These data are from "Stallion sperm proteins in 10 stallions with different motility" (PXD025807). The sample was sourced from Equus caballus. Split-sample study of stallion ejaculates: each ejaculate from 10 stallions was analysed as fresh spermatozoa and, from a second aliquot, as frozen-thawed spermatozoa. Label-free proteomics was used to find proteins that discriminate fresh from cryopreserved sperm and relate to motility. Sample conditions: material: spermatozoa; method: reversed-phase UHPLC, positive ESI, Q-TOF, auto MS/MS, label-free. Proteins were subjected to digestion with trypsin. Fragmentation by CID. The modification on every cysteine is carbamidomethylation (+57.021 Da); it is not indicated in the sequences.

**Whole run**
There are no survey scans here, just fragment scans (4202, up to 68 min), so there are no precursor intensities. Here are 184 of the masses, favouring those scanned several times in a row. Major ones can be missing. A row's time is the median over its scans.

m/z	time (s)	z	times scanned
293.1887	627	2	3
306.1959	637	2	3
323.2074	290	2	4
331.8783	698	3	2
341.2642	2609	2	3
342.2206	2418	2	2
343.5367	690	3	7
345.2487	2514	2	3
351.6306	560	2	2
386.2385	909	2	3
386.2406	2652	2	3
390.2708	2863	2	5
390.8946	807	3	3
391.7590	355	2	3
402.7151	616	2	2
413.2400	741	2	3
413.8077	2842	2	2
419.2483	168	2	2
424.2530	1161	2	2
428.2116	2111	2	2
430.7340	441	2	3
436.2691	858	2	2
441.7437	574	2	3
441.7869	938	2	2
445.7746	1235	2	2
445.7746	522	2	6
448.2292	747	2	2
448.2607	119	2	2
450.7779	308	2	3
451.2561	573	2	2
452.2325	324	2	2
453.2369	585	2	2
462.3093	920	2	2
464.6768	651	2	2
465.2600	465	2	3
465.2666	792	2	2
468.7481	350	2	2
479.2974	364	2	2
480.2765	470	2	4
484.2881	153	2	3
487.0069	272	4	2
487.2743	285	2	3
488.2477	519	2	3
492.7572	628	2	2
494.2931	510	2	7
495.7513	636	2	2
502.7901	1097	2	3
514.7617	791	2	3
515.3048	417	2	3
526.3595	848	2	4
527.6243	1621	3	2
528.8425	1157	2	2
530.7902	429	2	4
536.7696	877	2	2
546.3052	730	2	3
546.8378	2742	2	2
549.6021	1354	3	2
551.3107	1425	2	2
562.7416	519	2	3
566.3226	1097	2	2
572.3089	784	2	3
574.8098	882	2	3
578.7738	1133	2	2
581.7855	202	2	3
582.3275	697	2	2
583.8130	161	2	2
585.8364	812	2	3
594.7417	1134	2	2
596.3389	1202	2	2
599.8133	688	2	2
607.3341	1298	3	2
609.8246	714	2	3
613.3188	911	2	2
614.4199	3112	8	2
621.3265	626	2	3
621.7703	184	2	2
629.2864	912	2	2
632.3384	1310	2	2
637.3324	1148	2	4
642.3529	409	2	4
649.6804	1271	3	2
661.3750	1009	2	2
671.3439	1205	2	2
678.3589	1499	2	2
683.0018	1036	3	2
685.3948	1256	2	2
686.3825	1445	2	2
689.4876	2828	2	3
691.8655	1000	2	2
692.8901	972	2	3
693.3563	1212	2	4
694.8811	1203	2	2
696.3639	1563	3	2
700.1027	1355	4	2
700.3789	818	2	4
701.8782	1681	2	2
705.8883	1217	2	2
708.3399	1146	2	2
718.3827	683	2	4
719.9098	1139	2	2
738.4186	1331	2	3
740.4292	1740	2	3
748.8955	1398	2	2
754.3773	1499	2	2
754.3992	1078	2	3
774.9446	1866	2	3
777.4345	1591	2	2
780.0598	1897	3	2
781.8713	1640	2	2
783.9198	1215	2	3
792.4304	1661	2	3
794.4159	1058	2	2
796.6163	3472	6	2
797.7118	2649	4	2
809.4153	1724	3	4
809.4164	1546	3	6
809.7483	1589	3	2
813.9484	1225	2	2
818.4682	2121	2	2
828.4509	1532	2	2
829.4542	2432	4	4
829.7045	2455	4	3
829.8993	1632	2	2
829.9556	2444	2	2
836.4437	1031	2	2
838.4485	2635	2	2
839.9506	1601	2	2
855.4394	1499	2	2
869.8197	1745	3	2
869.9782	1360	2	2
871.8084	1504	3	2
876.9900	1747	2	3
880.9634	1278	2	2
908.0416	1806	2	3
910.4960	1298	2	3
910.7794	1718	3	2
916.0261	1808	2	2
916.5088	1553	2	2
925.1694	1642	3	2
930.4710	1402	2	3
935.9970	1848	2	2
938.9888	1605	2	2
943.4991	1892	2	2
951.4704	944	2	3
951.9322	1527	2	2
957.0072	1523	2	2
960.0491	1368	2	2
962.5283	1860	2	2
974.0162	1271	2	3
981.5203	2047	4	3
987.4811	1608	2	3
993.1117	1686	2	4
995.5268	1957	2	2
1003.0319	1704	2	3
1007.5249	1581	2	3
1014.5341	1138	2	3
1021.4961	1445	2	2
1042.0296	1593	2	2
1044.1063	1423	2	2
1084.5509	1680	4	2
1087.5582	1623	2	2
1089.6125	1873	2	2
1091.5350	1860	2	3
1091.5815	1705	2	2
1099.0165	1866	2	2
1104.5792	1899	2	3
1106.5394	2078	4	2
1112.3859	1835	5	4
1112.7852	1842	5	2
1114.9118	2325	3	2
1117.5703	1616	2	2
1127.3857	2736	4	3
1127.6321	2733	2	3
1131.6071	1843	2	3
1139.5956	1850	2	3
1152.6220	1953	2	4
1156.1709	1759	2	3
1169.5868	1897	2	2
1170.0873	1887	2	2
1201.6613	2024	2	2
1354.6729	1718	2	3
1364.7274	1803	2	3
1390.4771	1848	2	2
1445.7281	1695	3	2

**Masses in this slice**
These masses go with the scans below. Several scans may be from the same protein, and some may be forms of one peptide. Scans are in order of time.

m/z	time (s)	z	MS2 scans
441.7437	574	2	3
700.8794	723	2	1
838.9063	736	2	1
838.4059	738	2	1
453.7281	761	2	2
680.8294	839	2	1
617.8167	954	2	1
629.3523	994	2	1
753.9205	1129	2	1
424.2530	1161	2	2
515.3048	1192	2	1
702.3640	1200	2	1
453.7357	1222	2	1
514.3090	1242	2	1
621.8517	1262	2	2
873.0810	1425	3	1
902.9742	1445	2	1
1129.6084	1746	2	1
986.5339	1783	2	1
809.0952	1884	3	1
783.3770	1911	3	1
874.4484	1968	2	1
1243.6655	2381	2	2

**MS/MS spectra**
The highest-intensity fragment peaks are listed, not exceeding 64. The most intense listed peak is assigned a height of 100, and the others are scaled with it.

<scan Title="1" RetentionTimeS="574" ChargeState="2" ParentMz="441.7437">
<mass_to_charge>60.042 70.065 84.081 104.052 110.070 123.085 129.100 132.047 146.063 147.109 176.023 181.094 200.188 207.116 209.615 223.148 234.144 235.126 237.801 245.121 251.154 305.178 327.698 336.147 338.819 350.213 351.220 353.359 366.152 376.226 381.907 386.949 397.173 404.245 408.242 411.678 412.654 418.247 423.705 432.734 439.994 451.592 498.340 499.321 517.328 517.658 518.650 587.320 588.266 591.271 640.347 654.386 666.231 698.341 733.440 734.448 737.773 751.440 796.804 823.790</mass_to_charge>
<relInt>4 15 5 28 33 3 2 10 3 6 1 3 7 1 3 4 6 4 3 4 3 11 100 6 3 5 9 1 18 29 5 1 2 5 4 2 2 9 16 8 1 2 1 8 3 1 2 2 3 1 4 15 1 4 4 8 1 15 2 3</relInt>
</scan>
Interpretation: MPHIVASK [99%]
Protein: L-lactate dehydrogenase (LDHAL6B, A0A9L0SXS2)
Labelled peaks:
m/z 327.698: y6(2+)
m/z 110.070: immonium H
m/z 376.226: y7(2+)
m/z 104.052: immonium M
m/z 366.152: b3
m/z 751.440: y7
m/z 70.065: immonium P
m/z 654.386: y6
m/z 305.178: y3
m/z 499.321: y5-H2O
m/z 432.734: prec-H2O(2+)
m/z 147.109: y1
m/z 234.144: y2
m/z 404.245: y4
m/z 350.213: int(HIV)
m/z 84.081: immonium K-NH3
m/z 733.440: y7-H2O
m/z 517.328: y5
m/z 129.100: y1-H2O

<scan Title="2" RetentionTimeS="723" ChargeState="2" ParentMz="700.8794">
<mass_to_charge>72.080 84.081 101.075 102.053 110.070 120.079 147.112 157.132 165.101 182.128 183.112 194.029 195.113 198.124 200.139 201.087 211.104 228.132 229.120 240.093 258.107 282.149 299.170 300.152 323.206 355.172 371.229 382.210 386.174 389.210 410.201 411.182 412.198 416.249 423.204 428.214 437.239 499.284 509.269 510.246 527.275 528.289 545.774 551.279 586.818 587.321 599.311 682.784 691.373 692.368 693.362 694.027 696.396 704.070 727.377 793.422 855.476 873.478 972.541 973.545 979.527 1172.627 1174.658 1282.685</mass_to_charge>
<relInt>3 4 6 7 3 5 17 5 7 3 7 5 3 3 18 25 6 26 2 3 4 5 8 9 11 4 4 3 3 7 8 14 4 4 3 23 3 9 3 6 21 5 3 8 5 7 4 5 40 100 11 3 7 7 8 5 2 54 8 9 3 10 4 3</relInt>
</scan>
Interpretation: none found

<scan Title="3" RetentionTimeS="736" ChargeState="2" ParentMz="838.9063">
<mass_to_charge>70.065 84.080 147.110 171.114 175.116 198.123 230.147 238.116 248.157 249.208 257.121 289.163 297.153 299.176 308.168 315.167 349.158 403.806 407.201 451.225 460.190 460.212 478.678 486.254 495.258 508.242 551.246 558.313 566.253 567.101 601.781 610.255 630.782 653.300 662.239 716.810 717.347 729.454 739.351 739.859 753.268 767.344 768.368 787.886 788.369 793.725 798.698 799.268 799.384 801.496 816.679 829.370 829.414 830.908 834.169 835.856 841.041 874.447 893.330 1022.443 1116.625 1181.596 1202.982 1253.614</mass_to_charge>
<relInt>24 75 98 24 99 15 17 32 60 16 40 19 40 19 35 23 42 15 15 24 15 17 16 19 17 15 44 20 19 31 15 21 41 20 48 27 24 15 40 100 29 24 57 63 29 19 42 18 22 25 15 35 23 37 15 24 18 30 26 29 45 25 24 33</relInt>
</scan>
Interpretation: TPGPAAYQ[Deamidated]QTDAQVTK [15%] / TPGPAAYQQ[Deamidated]TDAQVTK [15%] / TPGPAAYQQTDAQ[Deamidated]VTK [10%] / something unlisted [60%]
Same sequence; the site is what is uncertain.
Protein: Ciliary microtubule associated protein 1A (CIMAP1A, F7E390), if the peptide is right
Labelled peaks (top candidate):
m/z 739.859: y14(2+)
m/z 147.110: y1
m/z 84.080: immonium K-NH3
m/z 248.157: y2
m/z 297.153: int(GPAA)
m/z 1253.614: y11
m/z 238.116: b3-H2O
m/z 171.114: a2
m/z 70.065: immonium P
m/z 230.147: y2-H2O
m/z 495.258: b6

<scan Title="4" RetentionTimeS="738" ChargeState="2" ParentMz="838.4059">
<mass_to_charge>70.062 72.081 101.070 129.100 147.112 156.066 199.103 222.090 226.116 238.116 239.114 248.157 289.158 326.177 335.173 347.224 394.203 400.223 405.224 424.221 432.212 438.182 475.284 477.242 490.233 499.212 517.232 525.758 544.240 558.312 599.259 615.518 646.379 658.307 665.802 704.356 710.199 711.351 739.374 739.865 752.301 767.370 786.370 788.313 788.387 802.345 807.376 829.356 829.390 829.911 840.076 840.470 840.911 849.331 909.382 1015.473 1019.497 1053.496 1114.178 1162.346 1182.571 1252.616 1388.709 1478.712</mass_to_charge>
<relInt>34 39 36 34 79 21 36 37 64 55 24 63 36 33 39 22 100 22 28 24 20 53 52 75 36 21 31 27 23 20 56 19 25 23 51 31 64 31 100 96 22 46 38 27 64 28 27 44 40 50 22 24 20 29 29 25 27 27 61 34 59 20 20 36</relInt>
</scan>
Interpretation: TPGPAAYQQTDAQVTK [90%]
Protein: Ciliary microtubule associated protein 1A (CIMAP1A, F7E390)
Labelled peaks:
m/z 394.203: int(PGPAA)
m/z 739.374: y14(2+)
m/z 147.112: y1
m/z 477.242: b6-H2O
m/z 226.116: int(GPA)
m/z 248.157: y2
m/z 238.116: b3-H2O
m/z 475.284: y4
m/z 829.911: prec-NH3(2+)
m/z 829.390: prec-H2O(2+)
m/z 72.081: immonium V
m/z 335.173: b4-H2O
m/z 786.370: b8
m/z 199.103: b2
m/z 101.070: immonium Q
m/z 129.100: y1-H2O
m/z 70.062: immonium P
m/z 1015.473: b10
m/z 424.221: b5
m/z 658.307: b7
m/z 347.224: y3
m/z 1252.616: y11

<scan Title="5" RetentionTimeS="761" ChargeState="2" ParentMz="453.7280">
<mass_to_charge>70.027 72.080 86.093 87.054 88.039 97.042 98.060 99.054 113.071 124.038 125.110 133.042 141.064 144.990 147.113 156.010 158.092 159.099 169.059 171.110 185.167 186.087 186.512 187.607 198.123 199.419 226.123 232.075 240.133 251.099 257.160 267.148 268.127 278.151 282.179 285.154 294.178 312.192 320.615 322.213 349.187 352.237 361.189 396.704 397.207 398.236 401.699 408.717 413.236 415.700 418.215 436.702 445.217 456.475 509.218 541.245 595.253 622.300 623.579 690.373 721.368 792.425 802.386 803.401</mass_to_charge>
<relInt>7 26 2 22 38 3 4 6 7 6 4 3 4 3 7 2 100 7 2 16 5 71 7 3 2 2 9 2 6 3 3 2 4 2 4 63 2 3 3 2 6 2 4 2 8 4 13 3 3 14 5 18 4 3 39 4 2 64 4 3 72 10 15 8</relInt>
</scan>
Interpretation: NAVICAMK [99%]
Protein: Sperm acrosome membrane-associated protein 3 (SPACA3, F7AAD0)
Labelled peaks:
m/z 158.092: a2
m/z 721.368: y6
m/z 186.087: b2
m/z 622.300: y5
m/z 285.154: b3
m/z 509.218: y4
m/z 72.080: immonium V
m/z 87.054: a1
m/z 171.110: int(AV)
m/z 147.113: y1
m/z 349.187: y3
m/z 268.127: b3-NH3
m/z 398.236: b4
m/z 541.245: b5-NH3
m/z 361.189: y6(2+)
m/z 445.217: prec-NH3(2+)
m/z 133.042: immonium C(cam)
m/z 257.160: a3
m/z 396.704: y7(2+)
m/z 232.075: int(CA)
m/z 278.151: y2
m/z 267.148: b3-H2O
m/z 169.059: b2-NH3

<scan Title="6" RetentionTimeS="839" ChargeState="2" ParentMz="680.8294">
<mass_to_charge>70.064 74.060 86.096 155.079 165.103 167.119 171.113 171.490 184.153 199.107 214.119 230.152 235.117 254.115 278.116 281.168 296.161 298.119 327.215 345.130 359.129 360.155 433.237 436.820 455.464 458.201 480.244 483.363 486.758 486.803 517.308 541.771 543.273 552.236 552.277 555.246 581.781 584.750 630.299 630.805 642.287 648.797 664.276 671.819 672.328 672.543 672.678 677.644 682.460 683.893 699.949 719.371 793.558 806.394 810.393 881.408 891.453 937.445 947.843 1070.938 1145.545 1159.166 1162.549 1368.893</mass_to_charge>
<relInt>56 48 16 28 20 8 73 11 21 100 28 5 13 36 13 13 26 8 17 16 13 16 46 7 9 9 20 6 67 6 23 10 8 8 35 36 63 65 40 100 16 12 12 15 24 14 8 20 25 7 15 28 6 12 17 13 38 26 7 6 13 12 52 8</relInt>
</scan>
Interpretation: TPPQMSPAATMTK [99%]
Protein: IQ domain-containing protein N (A0A9L0S995)
Labelled peaks:
m/z 199.107: b2
m/z 171.113: a2
m/z 581.781: y11(2+)
m/z 70.064: immonium P
m/z 1162.549: y11
m/z 74.060: a1
m/z 630.299: y12(2+)
m/z 555.246: b5
m/z 719.371: y7
m/z 937.445: y9
m/z 296.161: b3
m/z 672.328: prec-NH3(2+)
m/z 480.244: y4
m/z 810.393: b8
m/z 642.287: b6
m/z 671.819: prec-H2O(2+)
m/z 1145.545: y11-NH3
m/z 881.408: b9
m/z 806.394: y8
m/z 230.152: y2-H2O

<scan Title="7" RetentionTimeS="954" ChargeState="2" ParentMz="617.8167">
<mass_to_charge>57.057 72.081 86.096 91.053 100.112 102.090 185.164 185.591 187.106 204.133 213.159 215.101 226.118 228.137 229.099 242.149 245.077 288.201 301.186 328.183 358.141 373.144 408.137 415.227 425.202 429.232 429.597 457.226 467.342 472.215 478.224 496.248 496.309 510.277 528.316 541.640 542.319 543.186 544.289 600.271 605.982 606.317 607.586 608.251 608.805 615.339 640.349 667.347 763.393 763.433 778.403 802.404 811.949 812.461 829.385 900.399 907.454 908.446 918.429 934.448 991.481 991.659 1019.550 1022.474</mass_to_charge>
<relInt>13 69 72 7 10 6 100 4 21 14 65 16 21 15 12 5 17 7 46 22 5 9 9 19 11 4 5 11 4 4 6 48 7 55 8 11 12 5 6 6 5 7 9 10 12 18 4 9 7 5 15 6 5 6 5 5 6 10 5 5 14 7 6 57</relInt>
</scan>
Interpretation: LVDEYSLNPGK [99%]
Protein: hexokinase (HK1, A0A5F5PLX4)
Labelled peaks:
m/z 185.164: a2
m/z 86.096: immonium L/I
m/z 72.081: immonium V
m/z 213.159: b2
m/z 1022.474: y9
m/z 301.186: y3
m/z 328.183: b3
m/z 187.106: y2-NH3
m/z 415.227: y4
m/z 615.339: y6
m/z 245.077: int(DE)
m/z 215.101: int(VD)
m/z 778.403: y7
m/z 204.133: y2
m/z 608.805: prec-H2O(2+)
m/z 457.226: b4
m/z 408.137: int(DEY)
m/z 528.316: y5
m/z 478.224: int(YSLN)
m/z 802.404: b7-H2O
m/z 907.454: y8
m/z 934.448: b8
m/z 429.232: a4

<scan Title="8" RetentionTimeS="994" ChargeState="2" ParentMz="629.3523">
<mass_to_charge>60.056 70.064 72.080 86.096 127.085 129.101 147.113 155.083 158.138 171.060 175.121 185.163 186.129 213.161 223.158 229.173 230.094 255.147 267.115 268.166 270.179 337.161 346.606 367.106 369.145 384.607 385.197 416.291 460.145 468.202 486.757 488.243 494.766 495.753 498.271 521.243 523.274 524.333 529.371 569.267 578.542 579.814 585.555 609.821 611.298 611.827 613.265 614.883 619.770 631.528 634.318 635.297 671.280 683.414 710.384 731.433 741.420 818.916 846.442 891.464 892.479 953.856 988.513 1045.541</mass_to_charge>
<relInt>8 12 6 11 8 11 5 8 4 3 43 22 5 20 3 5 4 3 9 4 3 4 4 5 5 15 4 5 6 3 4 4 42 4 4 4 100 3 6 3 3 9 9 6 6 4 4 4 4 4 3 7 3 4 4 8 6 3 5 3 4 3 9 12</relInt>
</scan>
Interpretation: VLGPCSDILKR [99%]
Protein: cAMP-dependent protein kinase type I-alpha regulatory subunit (PRKAR1A, A0A9L0TGY4)
Labelled peaks:
m/z 523.274: y9(2+)
m/z 175.121: y1
m/z 494.766: y8(2+)
m/z 185.163: a2
m/z 213.161: b2
m/z 1045.541: y9
m/z 70.064: immonium P
m/z 86.096: immonium L/I
m/z 579.814: y10(2+)
m/z 988.513: y8
m/z 731.433: y6
m/z 72.080: immonium V
m/z 460.145: int(PCSD)
m/z 529.371: y4
m/z 416.291: y3
m/z 268.166: int(LGP)
m/z 270.179: b3
m/z 891.464: y7

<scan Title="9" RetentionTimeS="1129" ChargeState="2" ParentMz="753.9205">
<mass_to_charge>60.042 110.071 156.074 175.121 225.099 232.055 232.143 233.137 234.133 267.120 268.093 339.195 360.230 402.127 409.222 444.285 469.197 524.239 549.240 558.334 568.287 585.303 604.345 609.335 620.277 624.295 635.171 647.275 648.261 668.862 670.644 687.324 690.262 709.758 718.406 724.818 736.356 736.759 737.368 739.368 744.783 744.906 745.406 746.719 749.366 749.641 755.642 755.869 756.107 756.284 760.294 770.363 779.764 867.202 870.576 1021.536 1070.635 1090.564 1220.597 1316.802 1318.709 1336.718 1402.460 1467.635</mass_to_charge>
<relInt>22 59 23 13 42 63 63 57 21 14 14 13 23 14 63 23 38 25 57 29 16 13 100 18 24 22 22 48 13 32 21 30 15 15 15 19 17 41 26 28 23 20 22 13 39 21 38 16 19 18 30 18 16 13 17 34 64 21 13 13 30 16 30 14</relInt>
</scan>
Interpretation: AVEHSNVVINLVGR [99%]
Protein: NADH dehydrogenase [ubiquinone] 1 alpha subcomplex subunit 9, mitochondrial (K9K273)
Labelled peaks:
m/z 604.345: y11(2+)
m/z 1070.635: y10
m/z 232.143: y2
m/z 110.071: immonium H
m/z 668.862: y12(2+)
m/z 1318.709: y12-H2O
m/z 558.334: y5
m/z 737.368: b7
m/z 524.239: b5
m/z 620.277: b6-H2O
m/z 444.285: y4
m/z 745.406: prec-NH3(2+)
m/z 744.906: prec-H2O(2+)
m/z 1336.718: y12
m/z 718.406: y13(2+)
m/z 175.121: y1

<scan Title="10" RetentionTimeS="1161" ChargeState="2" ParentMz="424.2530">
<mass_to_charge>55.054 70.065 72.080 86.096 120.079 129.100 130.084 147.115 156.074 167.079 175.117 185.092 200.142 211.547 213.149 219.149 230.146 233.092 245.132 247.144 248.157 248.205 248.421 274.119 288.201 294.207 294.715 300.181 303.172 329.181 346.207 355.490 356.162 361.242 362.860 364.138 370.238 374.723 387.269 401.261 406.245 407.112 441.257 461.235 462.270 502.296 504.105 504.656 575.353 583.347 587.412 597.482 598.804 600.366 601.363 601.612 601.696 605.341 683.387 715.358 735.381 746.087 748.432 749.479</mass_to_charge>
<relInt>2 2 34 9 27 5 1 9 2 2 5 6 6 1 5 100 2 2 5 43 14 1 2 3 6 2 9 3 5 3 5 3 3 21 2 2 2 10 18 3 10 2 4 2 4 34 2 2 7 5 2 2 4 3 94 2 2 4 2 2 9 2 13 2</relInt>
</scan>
Interpretation: VFVDVIR [99%]
Protein: Major allergen Equ c 1 (Q95182)
Labelled peaks:
m/z 219.149: a2
m/z 601.363: y5
m/z 247.144: b2
m/z 502.296: y4
m/z 72.080: immonium V
m/z 120.079: immonium F
m/z 387.269: y3
m/z 748.432: y6
m/z 374.723: y6(2+)
m/z 86.096: immonium L/I
m/z 288.201: y2
m/z 583.347: y5-H2O
m/z 175.117: y1
m/z 346.207: b3
m/z 370.238: y3-NH3
m/z 461.235: b4

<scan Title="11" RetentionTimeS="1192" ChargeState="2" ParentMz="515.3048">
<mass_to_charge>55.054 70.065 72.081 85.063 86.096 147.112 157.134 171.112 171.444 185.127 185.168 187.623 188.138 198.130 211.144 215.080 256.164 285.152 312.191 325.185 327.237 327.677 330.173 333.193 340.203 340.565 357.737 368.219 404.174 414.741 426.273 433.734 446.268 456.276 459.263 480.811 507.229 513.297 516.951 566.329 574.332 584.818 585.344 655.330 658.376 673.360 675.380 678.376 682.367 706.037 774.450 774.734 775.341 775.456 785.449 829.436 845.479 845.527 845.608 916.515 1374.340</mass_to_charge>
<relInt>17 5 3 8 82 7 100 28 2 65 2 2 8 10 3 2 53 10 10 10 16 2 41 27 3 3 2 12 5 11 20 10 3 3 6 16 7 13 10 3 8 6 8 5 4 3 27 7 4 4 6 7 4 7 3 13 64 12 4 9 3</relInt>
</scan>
Interpretation: LAAVTGAIWK [99%]
Protein: Outer dynein arm-docking complex subunit 2 (ODAD2, F6UYH7)
Labelled peaks:
m/z 157.134: a2
m/z 86.096: immonium L/I
m/z 185.127: b2
m/z 845.479: y8
m/z 256.164: b3
m/z 171.112: int(AV)
m/z 675.380: y6
m/z 333.193: y2
m/z 513.297: b6
m/z 414.741: y8-NH3(2+)
m/z 916.515: y9
m/z 574.332: y5
m/z 147.112: y1
m/z 774.450: y7
m/z 72.081: immonium V
m/z 566.329: b7-H2O
m/z 446.268: y3
m/z 456.276: b5

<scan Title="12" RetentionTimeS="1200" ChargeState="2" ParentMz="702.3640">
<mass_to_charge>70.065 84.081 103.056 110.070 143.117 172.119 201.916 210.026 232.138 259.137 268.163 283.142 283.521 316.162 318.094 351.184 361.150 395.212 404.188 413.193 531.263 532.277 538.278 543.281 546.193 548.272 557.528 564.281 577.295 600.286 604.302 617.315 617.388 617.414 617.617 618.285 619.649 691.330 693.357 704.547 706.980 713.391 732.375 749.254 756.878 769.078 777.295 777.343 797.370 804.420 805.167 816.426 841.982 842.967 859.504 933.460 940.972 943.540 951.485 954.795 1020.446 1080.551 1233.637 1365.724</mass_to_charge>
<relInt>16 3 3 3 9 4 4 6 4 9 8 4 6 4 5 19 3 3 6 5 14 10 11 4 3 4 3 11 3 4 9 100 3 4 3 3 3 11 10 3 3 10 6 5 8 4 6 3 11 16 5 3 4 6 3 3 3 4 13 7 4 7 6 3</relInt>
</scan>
Interpretation: VAPGQFLSTVGN[Deamidated]GR [95%]
Protein: IQ domain-containing protein N (A0A9L0S995)
Labelled peaks:
m/z 617.315: y12(2+)
m/z 804.420: y8
m/z 70.065: immonium P
m/z 531.263: y10-H2O(2+)
m/z 951.485: y9
m/z 691.330: y7
m/z 713.391: b7
m/z 693.357: prec-H2O(2+)
m/z 604.302: y6
m/z 143.117: a2
m/z 268.163: b3
m/z 404.188: y4
m/z 1233.637: y12
m/z 232.138: y2

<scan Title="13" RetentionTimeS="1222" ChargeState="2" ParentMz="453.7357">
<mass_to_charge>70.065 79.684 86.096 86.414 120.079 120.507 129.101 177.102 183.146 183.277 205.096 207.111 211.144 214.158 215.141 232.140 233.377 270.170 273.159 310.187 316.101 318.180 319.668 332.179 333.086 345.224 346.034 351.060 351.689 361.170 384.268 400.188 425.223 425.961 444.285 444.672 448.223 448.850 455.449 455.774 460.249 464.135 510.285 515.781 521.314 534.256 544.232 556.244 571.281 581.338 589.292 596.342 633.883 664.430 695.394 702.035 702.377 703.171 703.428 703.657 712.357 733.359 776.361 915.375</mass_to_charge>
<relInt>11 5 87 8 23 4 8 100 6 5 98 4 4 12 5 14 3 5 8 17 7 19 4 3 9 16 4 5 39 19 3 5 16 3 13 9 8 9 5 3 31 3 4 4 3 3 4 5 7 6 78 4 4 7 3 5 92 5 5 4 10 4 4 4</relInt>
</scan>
Interpretation: GFLEDLGR [99%]
Protein: 5'-nucleotidase, cytosolic IB (NT5C1B, F7AJ59)
Labelled peaks:
m/z 177.102: a2
m/z 205.096: b2
m/z 702.377: y6
m/z 86.096: immonium L/I
m/z 589.292: y5
m/z 351.689: y6(2+)
m/z 460.249: y4
m/z 120.079: immonium F
m/z 318.180: b3
m/z 425.223: y7(2+)
m/z 345.224: y3
m/z 232.140: y2
m/z 571.281: y5-H2O
m/z 544.232: b5-H2O

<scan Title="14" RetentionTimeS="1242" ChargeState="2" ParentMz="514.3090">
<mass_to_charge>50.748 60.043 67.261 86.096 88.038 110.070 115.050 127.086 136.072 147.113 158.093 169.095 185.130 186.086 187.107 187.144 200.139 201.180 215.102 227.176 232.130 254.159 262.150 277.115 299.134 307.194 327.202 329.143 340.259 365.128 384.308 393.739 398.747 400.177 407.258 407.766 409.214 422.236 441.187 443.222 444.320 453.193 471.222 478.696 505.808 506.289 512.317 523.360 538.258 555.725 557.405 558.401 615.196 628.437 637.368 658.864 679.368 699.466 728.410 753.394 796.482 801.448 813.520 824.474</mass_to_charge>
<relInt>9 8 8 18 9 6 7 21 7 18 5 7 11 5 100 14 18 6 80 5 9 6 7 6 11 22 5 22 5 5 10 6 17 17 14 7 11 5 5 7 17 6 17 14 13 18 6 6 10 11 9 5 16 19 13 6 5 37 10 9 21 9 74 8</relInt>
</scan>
Interpretation: DVNAAIALIK [75%] / something unlisted [25%]
Labelled peaks:
m/z 187.107: a2
m/z 215.102: b2
m/z 813.520: y8
m/z 699.466: y7
m/z 329.143: b3
m/z 796.482: y8-NH3
m/z 628.437: y6
m/z 147.113: y1
m/z 86.096: immonium L/I
m/z 471.222: b5
m/z 400.177: b4
m/z 398.747: y8-NH3(2+)
m/z 444.320: y4
m/z 407.258: y8(2+)
m/z 505.808: prec-NH3(2+)
m/z 185.130: int(AI)
m/z 557.405: y5
m/z 443.222: a5
m/z 227.176: int(LI)
m/z 186.086: int(NA)
m/z 327.202: int(AAIA)
m/z 158.093: int(NA-CO)

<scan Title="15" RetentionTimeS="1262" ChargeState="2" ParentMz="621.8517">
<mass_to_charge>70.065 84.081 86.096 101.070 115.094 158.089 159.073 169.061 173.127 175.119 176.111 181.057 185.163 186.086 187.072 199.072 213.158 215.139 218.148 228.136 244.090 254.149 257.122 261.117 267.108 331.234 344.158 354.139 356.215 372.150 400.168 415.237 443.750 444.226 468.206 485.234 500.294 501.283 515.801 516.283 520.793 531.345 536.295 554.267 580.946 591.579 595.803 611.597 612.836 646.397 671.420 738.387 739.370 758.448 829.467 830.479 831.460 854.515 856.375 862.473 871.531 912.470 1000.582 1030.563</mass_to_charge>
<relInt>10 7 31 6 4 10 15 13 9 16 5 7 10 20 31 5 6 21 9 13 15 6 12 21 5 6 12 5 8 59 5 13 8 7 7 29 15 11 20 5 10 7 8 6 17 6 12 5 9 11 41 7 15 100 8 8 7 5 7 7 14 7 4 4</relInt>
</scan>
Interpretation: unknown

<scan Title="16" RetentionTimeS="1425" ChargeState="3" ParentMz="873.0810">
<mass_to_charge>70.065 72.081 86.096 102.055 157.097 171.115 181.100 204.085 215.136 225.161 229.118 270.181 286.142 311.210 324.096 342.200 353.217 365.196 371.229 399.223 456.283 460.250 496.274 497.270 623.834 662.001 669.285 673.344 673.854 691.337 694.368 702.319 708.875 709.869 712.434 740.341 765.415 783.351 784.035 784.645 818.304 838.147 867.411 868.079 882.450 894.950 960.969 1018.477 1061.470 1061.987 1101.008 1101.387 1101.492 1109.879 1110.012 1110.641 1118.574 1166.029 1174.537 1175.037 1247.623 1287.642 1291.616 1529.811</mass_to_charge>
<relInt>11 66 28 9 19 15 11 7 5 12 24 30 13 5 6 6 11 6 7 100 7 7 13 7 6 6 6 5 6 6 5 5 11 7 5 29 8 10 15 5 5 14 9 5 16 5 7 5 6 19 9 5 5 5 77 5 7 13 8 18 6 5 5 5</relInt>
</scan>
Interpretation: LGVEPSDDDCIAVQHVCTIVSFR [90%]
Protein: hexokinase (HK1, A0A5F5PLX4)
Labelled peaks:
m/z 399.223: b4
m/z 1110.012: y19(2+)
m/z 72.081: immonium V
m/z 270.181: b3
m/z 86.096: immonium L/I
m/z 229.118: int(VE)
m/z 157.097: int(GV)
m/z 1175.037: y20(2+)+i
m/z 882.450: y7
m/z 171.115: b2
m/z 496.274: b5
m/z 1166.029: y20-NH3(2+)
m/z 708.875: y12(2+)
m/z 70.065: immonium P
m/z 1101.008: y19-H2O(2+)
m/z 102.055: immonium E
m/z 867.411: prec-NH3(3+)
m/z 765.415: y13(2+)
m/z 1174.537: y20(2+)
m/z 1118.574: y9
m/z 371.229: a4
m/z 1061.470: y18(2+)
m/z 1529.811: y13
m/z 1101.492: y19-NH3(2+)
m/z 673.344: y11(2+)

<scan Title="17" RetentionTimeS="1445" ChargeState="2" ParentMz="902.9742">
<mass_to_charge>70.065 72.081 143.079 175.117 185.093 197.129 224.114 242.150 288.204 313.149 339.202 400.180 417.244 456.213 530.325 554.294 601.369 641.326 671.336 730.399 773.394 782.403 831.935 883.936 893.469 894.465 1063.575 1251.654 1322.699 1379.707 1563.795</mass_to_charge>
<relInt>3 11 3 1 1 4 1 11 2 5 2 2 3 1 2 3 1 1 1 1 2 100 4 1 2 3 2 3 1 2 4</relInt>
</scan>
Interpretation: AAVPSGASTGIYEALELR [99%]
Protein: phosphopyruvate hydratase (ENO1, A0A3Q2IEM4)
Labelled peaks:
m/z 782.403: y15(2+)
m/z 242.150: b3
m/z 72.081: immonium V
m/z 313.149: int(PSGA)
m/z 197.129: int(VP)
m/z 831.935: y16(2+)
m/z 1563.795: y15
m/z 143.079: b2
m/z 70.065: immonium P
m/z 417.244: y3
m/z 554.294: b7
m/z 1251.654: y11
m/z 894.465: prec-NH3(2+)
m/z 893.469: y7
m/z 288.204: y2
m/z 1063.575: y9
m/z 400.180: int(PSGAS)
m/z 530.325: y4
m/z 773.394: y15-H2O(2+)
m/z 1379.707: y13
m/z 339.202: b4
m/z 185.093: int(PS)
m/z 730.399: y6
m/z 641.326: b8
m/z 601.369: y5
m/z 1322.699: y12
m/z 175.117: y1

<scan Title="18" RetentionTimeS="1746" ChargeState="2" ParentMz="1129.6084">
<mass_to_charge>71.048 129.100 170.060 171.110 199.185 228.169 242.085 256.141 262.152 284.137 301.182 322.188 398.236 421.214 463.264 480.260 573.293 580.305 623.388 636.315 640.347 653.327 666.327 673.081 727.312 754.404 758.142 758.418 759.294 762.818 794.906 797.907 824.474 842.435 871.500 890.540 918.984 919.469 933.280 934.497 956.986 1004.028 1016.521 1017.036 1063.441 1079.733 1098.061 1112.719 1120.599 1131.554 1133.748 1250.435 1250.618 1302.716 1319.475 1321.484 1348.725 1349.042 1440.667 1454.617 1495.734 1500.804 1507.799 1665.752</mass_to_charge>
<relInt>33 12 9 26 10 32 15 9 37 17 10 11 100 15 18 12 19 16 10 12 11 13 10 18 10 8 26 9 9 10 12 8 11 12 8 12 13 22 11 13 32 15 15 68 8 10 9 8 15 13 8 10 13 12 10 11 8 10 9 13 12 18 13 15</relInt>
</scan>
Interpretation: LLPWLEASFTAASLGKPVDSR [90%]
Protein: Mitochondria-eating protein (SPATA18, A0A3Q2GWW7)
Labelled peaks:
m/z 262.152: y2
m/z 573.293: y5
m/z 1500.804: b14
m/z 1120.599: prec-H2O(2+)
m/z 1016.521: y19(2+)
m/z 623.388: b5
m/z 758.418: y7
m/z 871.500: y8
m/z 1348.725: y13

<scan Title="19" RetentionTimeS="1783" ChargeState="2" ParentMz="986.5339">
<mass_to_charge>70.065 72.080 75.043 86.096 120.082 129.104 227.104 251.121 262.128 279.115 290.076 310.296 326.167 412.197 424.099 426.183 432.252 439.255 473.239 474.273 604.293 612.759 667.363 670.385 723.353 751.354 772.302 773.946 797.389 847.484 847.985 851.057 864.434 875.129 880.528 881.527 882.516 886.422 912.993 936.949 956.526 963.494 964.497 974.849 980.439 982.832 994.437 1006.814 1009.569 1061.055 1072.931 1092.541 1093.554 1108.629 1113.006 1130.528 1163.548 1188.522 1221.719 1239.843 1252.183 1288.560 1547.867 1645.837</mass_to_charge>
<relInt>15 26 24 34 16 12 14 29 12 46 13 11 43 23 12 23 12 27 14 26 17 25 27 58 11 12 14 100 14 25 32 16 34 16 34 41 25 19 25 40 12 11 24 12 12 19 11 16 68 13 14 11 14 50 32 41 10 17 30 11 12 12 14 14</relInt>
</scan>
Interpretation: FMFPEVIVEPIPVGQAAK [99%]
Protein: Nucleoside diphosphate kinase homolog 5 (NME5, F7C752)
Labelled peaks:
m/z 773.946: y15(2+)
m/z 1009.569: y10
m/z 670.385: y7
m/z 1108.629: y11
m/z 279.115: b2
m/z 86.096: immonium L/I
m/z 880.528: y9
m/z 864.434: b7
m/z 847.985: y16(2+)+i
m/z 1221.719: y12
m/z 251.121: a2
m/z 439.255: int(PEVI)
m/z 667.363: int(PEVIVE)
m/z 474.273: y5
m/z 72.080: immonium V
m/z 912.993: y17(2+)
m/z 847.484: y16(2+)
m/z 426.183: b3
m/z 120.082: immonium F
m/z 70.065: immonium P
m/z 473.239: int(FPEV)
m/z 227.104: int(PE)
m/z 432.252: y9-NH3(2+)
m/z 751.354: b6
m/z 723.353: a6
m/z 963.494: b8
m/z 1092.541: b9

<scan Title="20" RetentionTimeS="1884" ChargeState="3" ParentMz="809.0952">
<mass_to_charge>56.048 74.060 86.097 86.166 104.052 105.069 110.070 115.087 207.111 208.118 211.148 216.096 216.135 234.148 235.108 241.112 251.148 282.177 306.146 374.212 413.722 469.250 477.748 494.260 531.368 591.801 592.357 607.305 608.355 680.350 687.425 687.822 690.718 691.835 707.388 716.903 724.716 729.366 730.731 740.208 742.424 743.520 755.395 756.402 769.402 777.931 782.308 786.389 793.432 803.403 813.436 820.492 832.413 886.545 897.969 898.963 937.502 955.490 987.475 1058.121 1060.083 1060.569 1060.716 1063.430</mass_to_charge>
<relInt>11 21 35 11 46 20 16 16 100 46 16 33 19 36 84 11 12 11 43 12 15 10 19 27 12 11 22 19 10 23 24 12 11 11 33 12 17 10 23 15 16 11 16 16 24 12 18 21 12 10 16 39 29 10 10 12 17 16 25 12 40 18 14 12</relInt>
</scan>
Interpretation: not identified

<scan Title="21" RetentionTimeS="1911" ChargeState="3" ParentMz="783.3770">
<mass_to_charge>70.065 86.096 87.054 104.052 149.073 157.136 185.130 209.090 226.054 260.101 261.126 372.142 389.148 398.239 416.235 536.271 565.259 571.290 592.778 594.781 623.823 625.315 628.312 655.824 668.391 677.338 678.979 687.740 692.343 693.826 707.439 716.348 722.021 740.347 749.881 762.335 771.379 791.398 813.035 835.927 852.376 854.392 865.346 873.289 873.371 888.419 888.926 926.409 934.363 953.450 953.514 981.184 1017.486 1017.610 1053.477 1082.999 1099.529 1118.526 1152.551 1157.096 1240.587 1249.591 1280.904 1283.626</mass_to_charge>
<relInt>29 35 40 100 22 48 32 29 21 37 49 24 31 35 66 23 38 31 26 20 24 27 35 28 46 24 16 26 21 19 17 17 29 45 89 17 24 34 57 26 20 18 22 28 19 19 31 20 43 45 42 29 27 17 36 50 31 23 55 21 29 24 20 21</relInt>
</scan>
Interpretation: LAMQEFMILPVGAANFSEAMR and a sodium ion in place of a proton (+21.982 Da), position not fixed by the fragments [40%] / something unlisted [60%]
Protein: phosphopyruvate hydratase (ENO1, A0A3Q2IEM4), if the peptide is right
Labelled peaks:
m/z 104.052: immonium M
m/z 1152.551: y11
m/z 157.136: a2
m/z 740.347: y6
m/z 1053.477: y10
m/z 86.096: immonium L/I
m/z 185.130: b2
m/z 1099.529: b9
m/z 70.065: immonium P
m/z 625.315: y12(2+)
m/z 1249.591: y12
m/z 873.371: b7
m/z 854.392: y7

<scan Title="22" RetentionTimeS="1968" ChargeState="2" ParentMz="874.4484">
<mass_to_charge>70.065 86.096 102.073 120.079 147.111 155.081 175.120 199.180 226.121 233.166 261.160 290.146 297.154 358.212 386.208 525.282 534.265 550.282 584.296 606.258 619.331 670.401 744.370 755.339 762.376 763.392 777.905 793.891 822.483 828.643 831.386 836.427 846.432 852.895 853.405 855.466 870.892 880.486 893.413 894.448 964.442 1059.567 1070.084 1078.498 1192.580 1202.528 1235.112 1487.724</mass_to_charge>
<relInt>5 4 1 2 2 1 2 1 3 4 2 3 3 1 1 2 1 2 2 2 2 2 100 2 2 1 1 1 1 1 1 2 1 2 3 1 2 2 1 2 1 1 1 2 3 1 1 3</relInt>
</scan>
Interpretation: FIPGAALNAMVEMLDR [99%]
Protein: Isoleucine--tRNA ligase, mitochondrial (IARS2, A0A3Q2I7V9)
Labelled peaks:
m/z 744.370: y14(2+)
m/z 70.065: immonium P
m/z 233.166: a2
m/z 86.096: immonium L/I
m/z 297.154: int(PGAA)
m/z 290.146: y2
m/z 1487.724: y14
m/z 261.160: b2
m/z 1078.498: y9
m/z 120.079: immonium F
m/z 762.376: y6
m/z 175.120: y1
m/z 670.401: b7
m/z 358.212: b3
m/z 964.442: y8
m/z 155.081: int(PG)
m/z 893.413: y7
m/z 386.208: y3-NH3
m/z 534.265: y4
m/z 855.466: b9

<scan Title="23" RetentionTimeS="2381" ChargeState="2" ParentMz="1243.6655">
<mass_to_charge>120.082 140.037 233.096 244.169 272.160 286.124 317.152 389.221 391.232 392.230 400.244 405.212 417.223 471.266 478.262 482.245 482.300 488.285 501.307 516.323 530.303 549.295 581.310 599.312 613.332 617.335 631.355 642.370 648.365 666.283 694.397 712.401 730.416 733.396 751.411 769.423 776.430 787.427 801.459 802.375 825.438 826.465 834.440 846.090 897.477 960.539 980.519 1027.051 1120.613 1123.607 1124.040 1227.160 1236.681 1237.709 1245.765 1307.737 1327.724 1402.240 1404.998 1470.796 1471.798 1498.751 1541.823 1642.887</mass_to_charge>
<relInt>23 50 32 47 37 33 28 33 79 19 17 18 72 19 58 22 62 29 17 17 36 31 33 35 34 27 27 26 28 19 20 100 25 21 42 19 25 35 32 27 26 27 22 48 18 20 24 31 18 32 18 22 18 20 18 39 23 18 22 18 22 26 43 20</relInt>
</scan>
Interpretation: ATMILTVGGTAYAIYQLAVASFPK [99%]
Protein: Cytochrome c oxidase subunit 7A2, mitochondrial (COX7A2, A0A9L0RJM5)
Labelled peaks:
m/z 712.401: b7-H2O
m/z 391.232: y3
m/z 417.223: b4
m/z 478.262: y4
m/z 244.169: y2
m/z 1541.823: y14
m/z 1307.737: y12
m/z 530.303: b5
m/z 787.427: b8
m/z 613.332: b6-H2O
m/z 389.221: a4
m/z 286.124: b3-H2O
m/z 233.096: int(TM)
m/z 1123.607: y10
m/z 549.295: y5
m/z 1027.051: y20-NH3(2+)
m/z 648.365: y6
m/z 826.465: b9-H2O
m/z 631.355: b6
m/z 730.416: b7
m/z 120.082: immonium F
m/z 1471.798: y13+i
m/z 1642.887: y15
m/z 960.539: y9
m/z 769.423: b8-H2O
m/z 1236.681: y11
m/z 1470.796: y13
m/z 405.212: int(IYQ)

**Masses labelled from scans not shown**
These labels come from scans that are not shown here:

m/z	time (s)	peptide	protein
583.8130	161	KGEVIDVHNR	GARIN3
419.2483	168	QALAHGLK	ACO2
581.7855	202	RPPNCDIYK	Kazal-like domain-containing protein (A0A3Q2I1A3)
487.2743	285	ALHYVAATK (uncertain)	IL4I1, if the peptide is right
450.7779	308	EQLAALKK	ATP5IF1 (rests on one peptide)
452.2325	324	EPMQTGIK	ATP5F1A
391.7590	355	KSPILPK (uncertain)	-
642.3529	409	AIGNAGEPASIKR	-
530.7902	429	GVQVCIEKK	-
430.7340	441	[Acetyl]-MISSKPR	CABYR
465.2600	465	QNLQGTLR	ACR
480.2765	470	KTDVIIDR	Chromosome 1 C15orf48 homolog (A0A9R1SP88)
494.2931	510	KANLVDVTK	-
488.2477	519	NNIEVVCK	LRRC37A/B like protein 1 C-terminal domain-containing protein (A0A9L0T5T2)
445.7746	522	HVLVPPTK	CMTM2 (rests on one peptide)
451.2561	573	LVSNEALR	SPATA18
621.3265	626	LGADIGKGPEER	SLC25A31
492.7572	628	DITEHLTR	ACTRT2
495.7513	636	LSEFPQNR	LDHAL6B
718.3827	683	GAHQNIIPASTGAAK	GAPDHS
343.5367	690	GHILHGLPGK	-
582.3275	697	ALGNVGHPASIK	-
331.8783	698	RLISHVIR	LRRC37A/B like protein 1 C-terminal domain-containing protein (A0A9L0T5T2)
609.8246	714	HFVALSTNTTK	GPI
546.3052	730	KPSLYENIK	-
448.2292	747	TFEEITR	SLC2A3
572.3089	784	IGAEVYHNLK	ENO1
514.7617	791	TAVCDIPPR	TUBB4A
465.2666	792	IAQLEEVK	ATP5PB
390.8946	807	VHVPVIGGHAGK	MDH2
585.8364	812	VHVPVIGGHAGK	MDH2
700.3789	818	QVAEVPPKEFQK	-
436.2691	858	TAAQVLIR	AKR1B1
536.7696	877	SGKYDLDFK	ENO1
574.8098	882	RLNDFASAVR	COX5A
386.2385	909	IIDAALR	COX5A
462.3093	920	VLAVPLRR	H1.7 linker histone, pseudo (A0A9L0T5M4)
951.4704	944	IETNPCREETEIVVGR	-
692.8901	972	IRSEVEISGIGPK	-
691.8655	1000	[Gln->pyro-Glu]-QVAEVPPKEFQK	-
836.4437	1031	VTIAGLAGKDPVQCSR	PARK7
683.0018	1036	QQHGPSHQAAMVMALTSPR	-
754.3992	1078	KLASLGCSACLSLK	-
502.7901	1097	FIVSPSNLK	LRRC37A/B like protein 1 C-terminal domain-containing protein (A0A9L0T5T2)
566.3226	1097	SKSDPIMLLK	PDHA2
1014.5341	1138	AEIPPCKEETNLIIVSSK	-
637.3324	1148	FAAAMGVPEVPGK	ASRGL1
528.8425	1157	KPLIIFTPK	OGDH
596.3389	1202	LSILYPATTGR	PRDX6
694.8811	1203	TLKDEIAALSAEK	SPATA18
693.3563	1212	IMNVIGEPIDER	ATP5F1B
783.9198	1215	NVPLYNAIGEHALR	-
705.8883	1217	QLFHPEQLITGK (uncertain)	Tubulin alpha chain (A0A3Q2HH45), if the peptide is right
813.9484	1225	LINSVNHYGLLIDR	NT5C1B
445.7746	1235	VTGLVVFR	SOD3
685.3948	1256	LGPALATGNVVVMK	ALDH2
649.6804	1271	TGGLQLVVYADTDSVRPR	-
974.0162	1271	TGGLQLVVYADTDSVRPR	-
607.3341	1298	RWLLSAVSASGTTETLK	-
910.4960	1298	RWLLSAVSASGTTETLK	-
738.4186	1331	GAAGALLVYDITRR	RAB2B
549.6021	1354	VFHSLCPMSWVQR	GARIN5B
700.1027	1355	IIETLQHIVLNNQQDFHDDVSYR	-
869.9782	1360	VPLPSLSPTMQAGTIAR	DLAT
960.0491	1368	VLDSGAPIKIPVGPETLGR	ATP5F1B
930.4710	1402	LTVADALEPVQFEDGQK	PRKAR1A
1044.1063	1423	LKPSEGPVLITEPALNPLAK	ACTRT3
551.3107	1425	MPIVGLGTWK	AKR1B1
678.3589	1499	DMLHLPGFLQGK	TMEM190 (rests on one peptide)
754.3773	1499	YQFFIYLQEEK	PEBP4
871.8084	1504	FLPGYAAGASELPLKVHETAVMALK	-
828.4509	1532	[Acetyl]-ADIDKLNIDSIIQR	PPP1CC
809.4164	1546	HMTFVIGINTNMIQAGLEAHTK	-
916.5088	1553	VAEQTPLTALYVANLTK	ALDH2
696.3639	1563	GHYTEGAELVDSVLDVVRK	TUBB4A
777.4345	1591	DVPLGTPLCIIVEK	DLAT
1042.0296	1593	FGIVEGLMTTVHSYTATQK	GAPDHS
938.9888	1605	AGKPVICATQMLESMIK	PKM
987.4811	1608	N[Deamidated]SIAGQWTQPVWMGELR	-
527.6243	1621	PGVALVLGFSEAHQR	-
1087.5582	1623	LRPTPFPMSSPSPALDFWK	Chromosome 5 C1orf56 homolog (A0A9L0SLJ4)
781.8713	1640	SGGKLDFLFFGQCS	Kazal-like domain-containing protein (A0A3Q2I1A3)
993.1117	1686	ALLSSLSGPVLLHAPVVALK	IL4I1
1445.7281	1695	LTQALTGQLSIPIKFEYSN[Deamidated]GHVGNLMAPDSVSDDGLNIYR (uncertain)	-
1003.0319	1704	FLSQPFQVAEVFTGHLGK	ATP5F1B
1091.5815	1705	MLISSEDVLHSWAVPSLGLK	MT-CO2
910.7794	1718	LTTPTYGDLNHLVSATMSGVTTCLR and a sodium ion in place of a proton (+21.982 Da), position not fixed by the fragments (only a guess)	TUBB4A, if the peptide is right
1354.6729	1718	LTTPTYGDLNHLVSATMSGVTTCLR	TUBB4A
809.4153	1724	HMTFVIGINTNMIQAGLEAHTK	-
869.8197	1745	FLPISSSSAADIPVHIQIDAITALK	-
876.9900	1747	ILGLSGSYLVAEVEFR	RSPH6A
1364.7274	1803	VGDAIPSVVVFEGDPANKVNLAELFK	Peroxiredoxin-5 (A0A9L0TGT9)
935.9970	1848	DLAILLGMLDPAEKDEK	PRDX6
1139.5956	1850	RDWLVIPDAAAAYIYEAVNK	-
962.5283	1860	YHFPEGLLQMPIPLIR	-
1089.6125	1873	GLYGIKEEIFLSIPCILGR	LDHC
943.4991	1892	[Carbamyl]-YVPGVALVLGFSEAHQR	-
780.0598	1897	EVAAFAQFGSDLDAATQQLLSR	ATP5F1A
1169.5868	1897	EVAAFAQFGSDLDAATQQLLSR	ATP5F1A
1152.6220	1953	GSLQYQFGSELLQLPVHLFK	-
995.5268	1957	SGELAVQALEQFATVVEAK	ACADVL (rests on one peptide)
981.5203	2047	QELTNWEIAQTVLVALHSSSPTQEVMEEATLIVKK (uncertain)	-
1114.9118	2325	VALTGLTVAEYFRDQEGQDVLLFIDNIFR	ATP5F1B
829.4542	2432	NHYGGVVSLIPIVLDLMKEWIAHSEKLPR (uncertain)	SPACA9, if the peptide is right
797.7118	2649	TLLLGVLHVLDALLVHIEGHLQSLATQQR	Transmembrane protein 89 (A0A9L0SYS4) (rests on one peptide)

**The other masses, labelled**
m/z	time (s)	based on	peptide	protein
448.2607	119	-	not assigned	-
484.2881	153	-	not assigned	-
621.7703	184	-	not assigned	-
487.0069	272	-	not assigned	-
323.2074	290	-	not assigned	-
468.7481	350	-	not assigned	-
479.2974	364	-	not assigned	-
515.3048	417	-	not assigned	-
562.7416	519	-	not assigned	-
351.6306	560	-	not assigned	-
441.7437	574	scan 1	MPHIVASK	LDHAL6B
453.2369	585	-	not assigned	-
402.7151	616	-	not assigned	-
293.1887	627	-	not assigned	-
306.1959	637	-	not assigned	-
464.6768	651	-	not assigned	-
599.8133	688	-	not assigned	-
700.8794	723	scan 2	not assigned	-
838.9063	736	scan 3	TPGPAAYQ[Deamidated]QTDAQVTK (only a guess)	CIMAP1A, if the peptide is right
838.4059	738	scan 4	TPGPAAYQQTDAQVTK	CIMAP1A
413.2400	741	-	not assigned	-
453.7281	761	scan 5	NAVICAMK	SPACA3
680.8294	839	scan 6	TPPQMSPAATMTK	IQ domain-containing protein N (A0A9L0S995)
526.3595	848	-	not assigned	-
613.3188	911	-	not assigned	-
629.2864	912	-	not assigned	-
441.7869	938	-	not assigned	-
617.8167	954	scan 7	LVDEYSLNPGK	HK1
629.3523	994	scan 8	VLGPCSDILKR	PRKAR1A
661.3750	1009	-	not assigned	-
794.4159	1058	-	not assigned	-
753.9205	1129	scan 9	AVEHSNVVINLVGR	NADH dehydrogenase [ubiquinone] 1 alpha subcomplex subunit 9, mitochondrial (K9K273)
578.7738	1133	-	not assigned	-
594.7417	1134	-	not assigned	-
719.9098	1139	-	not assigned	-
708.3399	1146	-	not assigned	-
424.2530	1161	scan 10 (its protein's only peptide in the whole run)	VFVDVIR	Major allergen Equ c 1 (Q95182) (rests on one peptide)
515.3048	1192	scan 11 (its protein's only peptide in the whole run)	LAAVTGAIWK	ODAD2 (rests on one peptide)
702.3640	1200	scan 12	VAPGQFLSTVGN[Deamidated]GR	IQ domain-containing protein N (A0A9L0S995)
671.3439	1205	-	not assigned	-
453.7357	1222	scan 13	GFLEDLGR	NT5C1B
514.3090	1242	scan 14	DVNAAIALIK (uncertain)	-
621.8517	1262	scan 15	not assigned	-
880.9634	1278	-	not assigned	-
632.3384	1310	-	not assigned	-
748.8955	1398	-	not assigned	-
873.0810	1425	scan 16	LGVEPSDDDCIAVQHVCTIVSFR	HK1
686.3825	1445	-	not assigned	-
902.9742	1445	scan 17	AAVPSGASTGIYEALELR	ENO1
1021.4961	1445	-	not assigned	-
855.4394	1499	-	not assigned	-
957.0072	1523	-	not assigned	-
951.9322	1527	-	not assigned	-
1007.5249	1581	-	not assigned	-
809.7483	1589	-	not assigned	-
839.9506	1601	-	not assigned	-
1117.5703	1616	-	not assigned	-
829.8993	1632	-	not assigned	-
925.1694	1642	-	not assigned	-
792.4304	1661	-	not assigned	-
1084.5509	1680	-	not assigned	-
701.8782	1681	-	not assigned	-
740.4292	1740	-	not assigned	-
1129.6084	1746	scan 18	LLPWLEASFTAASLGKPVDSR	SPATA18
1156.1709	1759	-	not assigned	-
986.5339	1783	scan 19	FMFPEVIVEPIPVGQAAK	NME5
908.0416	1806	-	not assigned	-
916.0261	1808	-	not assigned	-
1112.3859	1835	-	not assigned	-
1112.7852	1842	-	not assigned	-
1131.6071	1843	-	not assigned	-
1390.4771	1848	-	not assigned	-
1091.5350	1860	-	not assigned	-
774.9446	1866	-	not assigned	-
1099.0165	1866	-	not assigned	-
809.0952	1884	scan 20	not assigned	-
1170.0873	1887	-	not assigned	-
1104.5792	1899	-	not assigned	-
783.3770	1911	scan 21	LAMQEFMILPVGAANFSEAMR with a sodium ion in place of a proton (+21.982 Da); the site is not settled (only a guess)	ENO1, if the peptide is right
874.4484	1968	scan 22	FIPGAALNAMVEMLDR	IARS2
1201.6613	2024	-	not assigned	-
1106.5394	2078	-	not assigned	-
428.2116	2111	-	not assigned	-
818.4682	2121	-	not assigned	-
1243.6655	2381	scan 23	ATMILTVGGTAYAIYQLAVASFPK	COX7A2
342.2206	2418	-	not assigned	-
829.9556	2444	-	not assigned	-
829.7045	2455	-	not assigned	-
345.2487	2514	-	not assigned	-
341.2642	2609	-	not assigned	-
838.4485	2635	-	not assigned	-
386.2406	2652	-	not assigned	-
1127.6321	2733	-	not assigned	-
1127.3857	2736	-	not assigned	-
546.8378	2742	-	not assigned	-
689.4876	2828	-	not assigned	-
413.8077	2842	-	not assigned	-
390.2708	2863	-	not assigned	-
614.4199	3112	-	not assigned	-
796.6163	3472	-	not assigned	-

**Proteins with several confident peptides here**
- Scans 6 and 12: 2 peptides of IQ domain-containing protein N (A0A9L0S995). These scans cover residues 436-448 and 1357-1370 of its 3469 residues.
- Scans 7 and 16: 2 peptides of hexokinase (HK1, A0A5F5PLX4). These scans cover residues 380-402 and 749-759 of its 936 residues.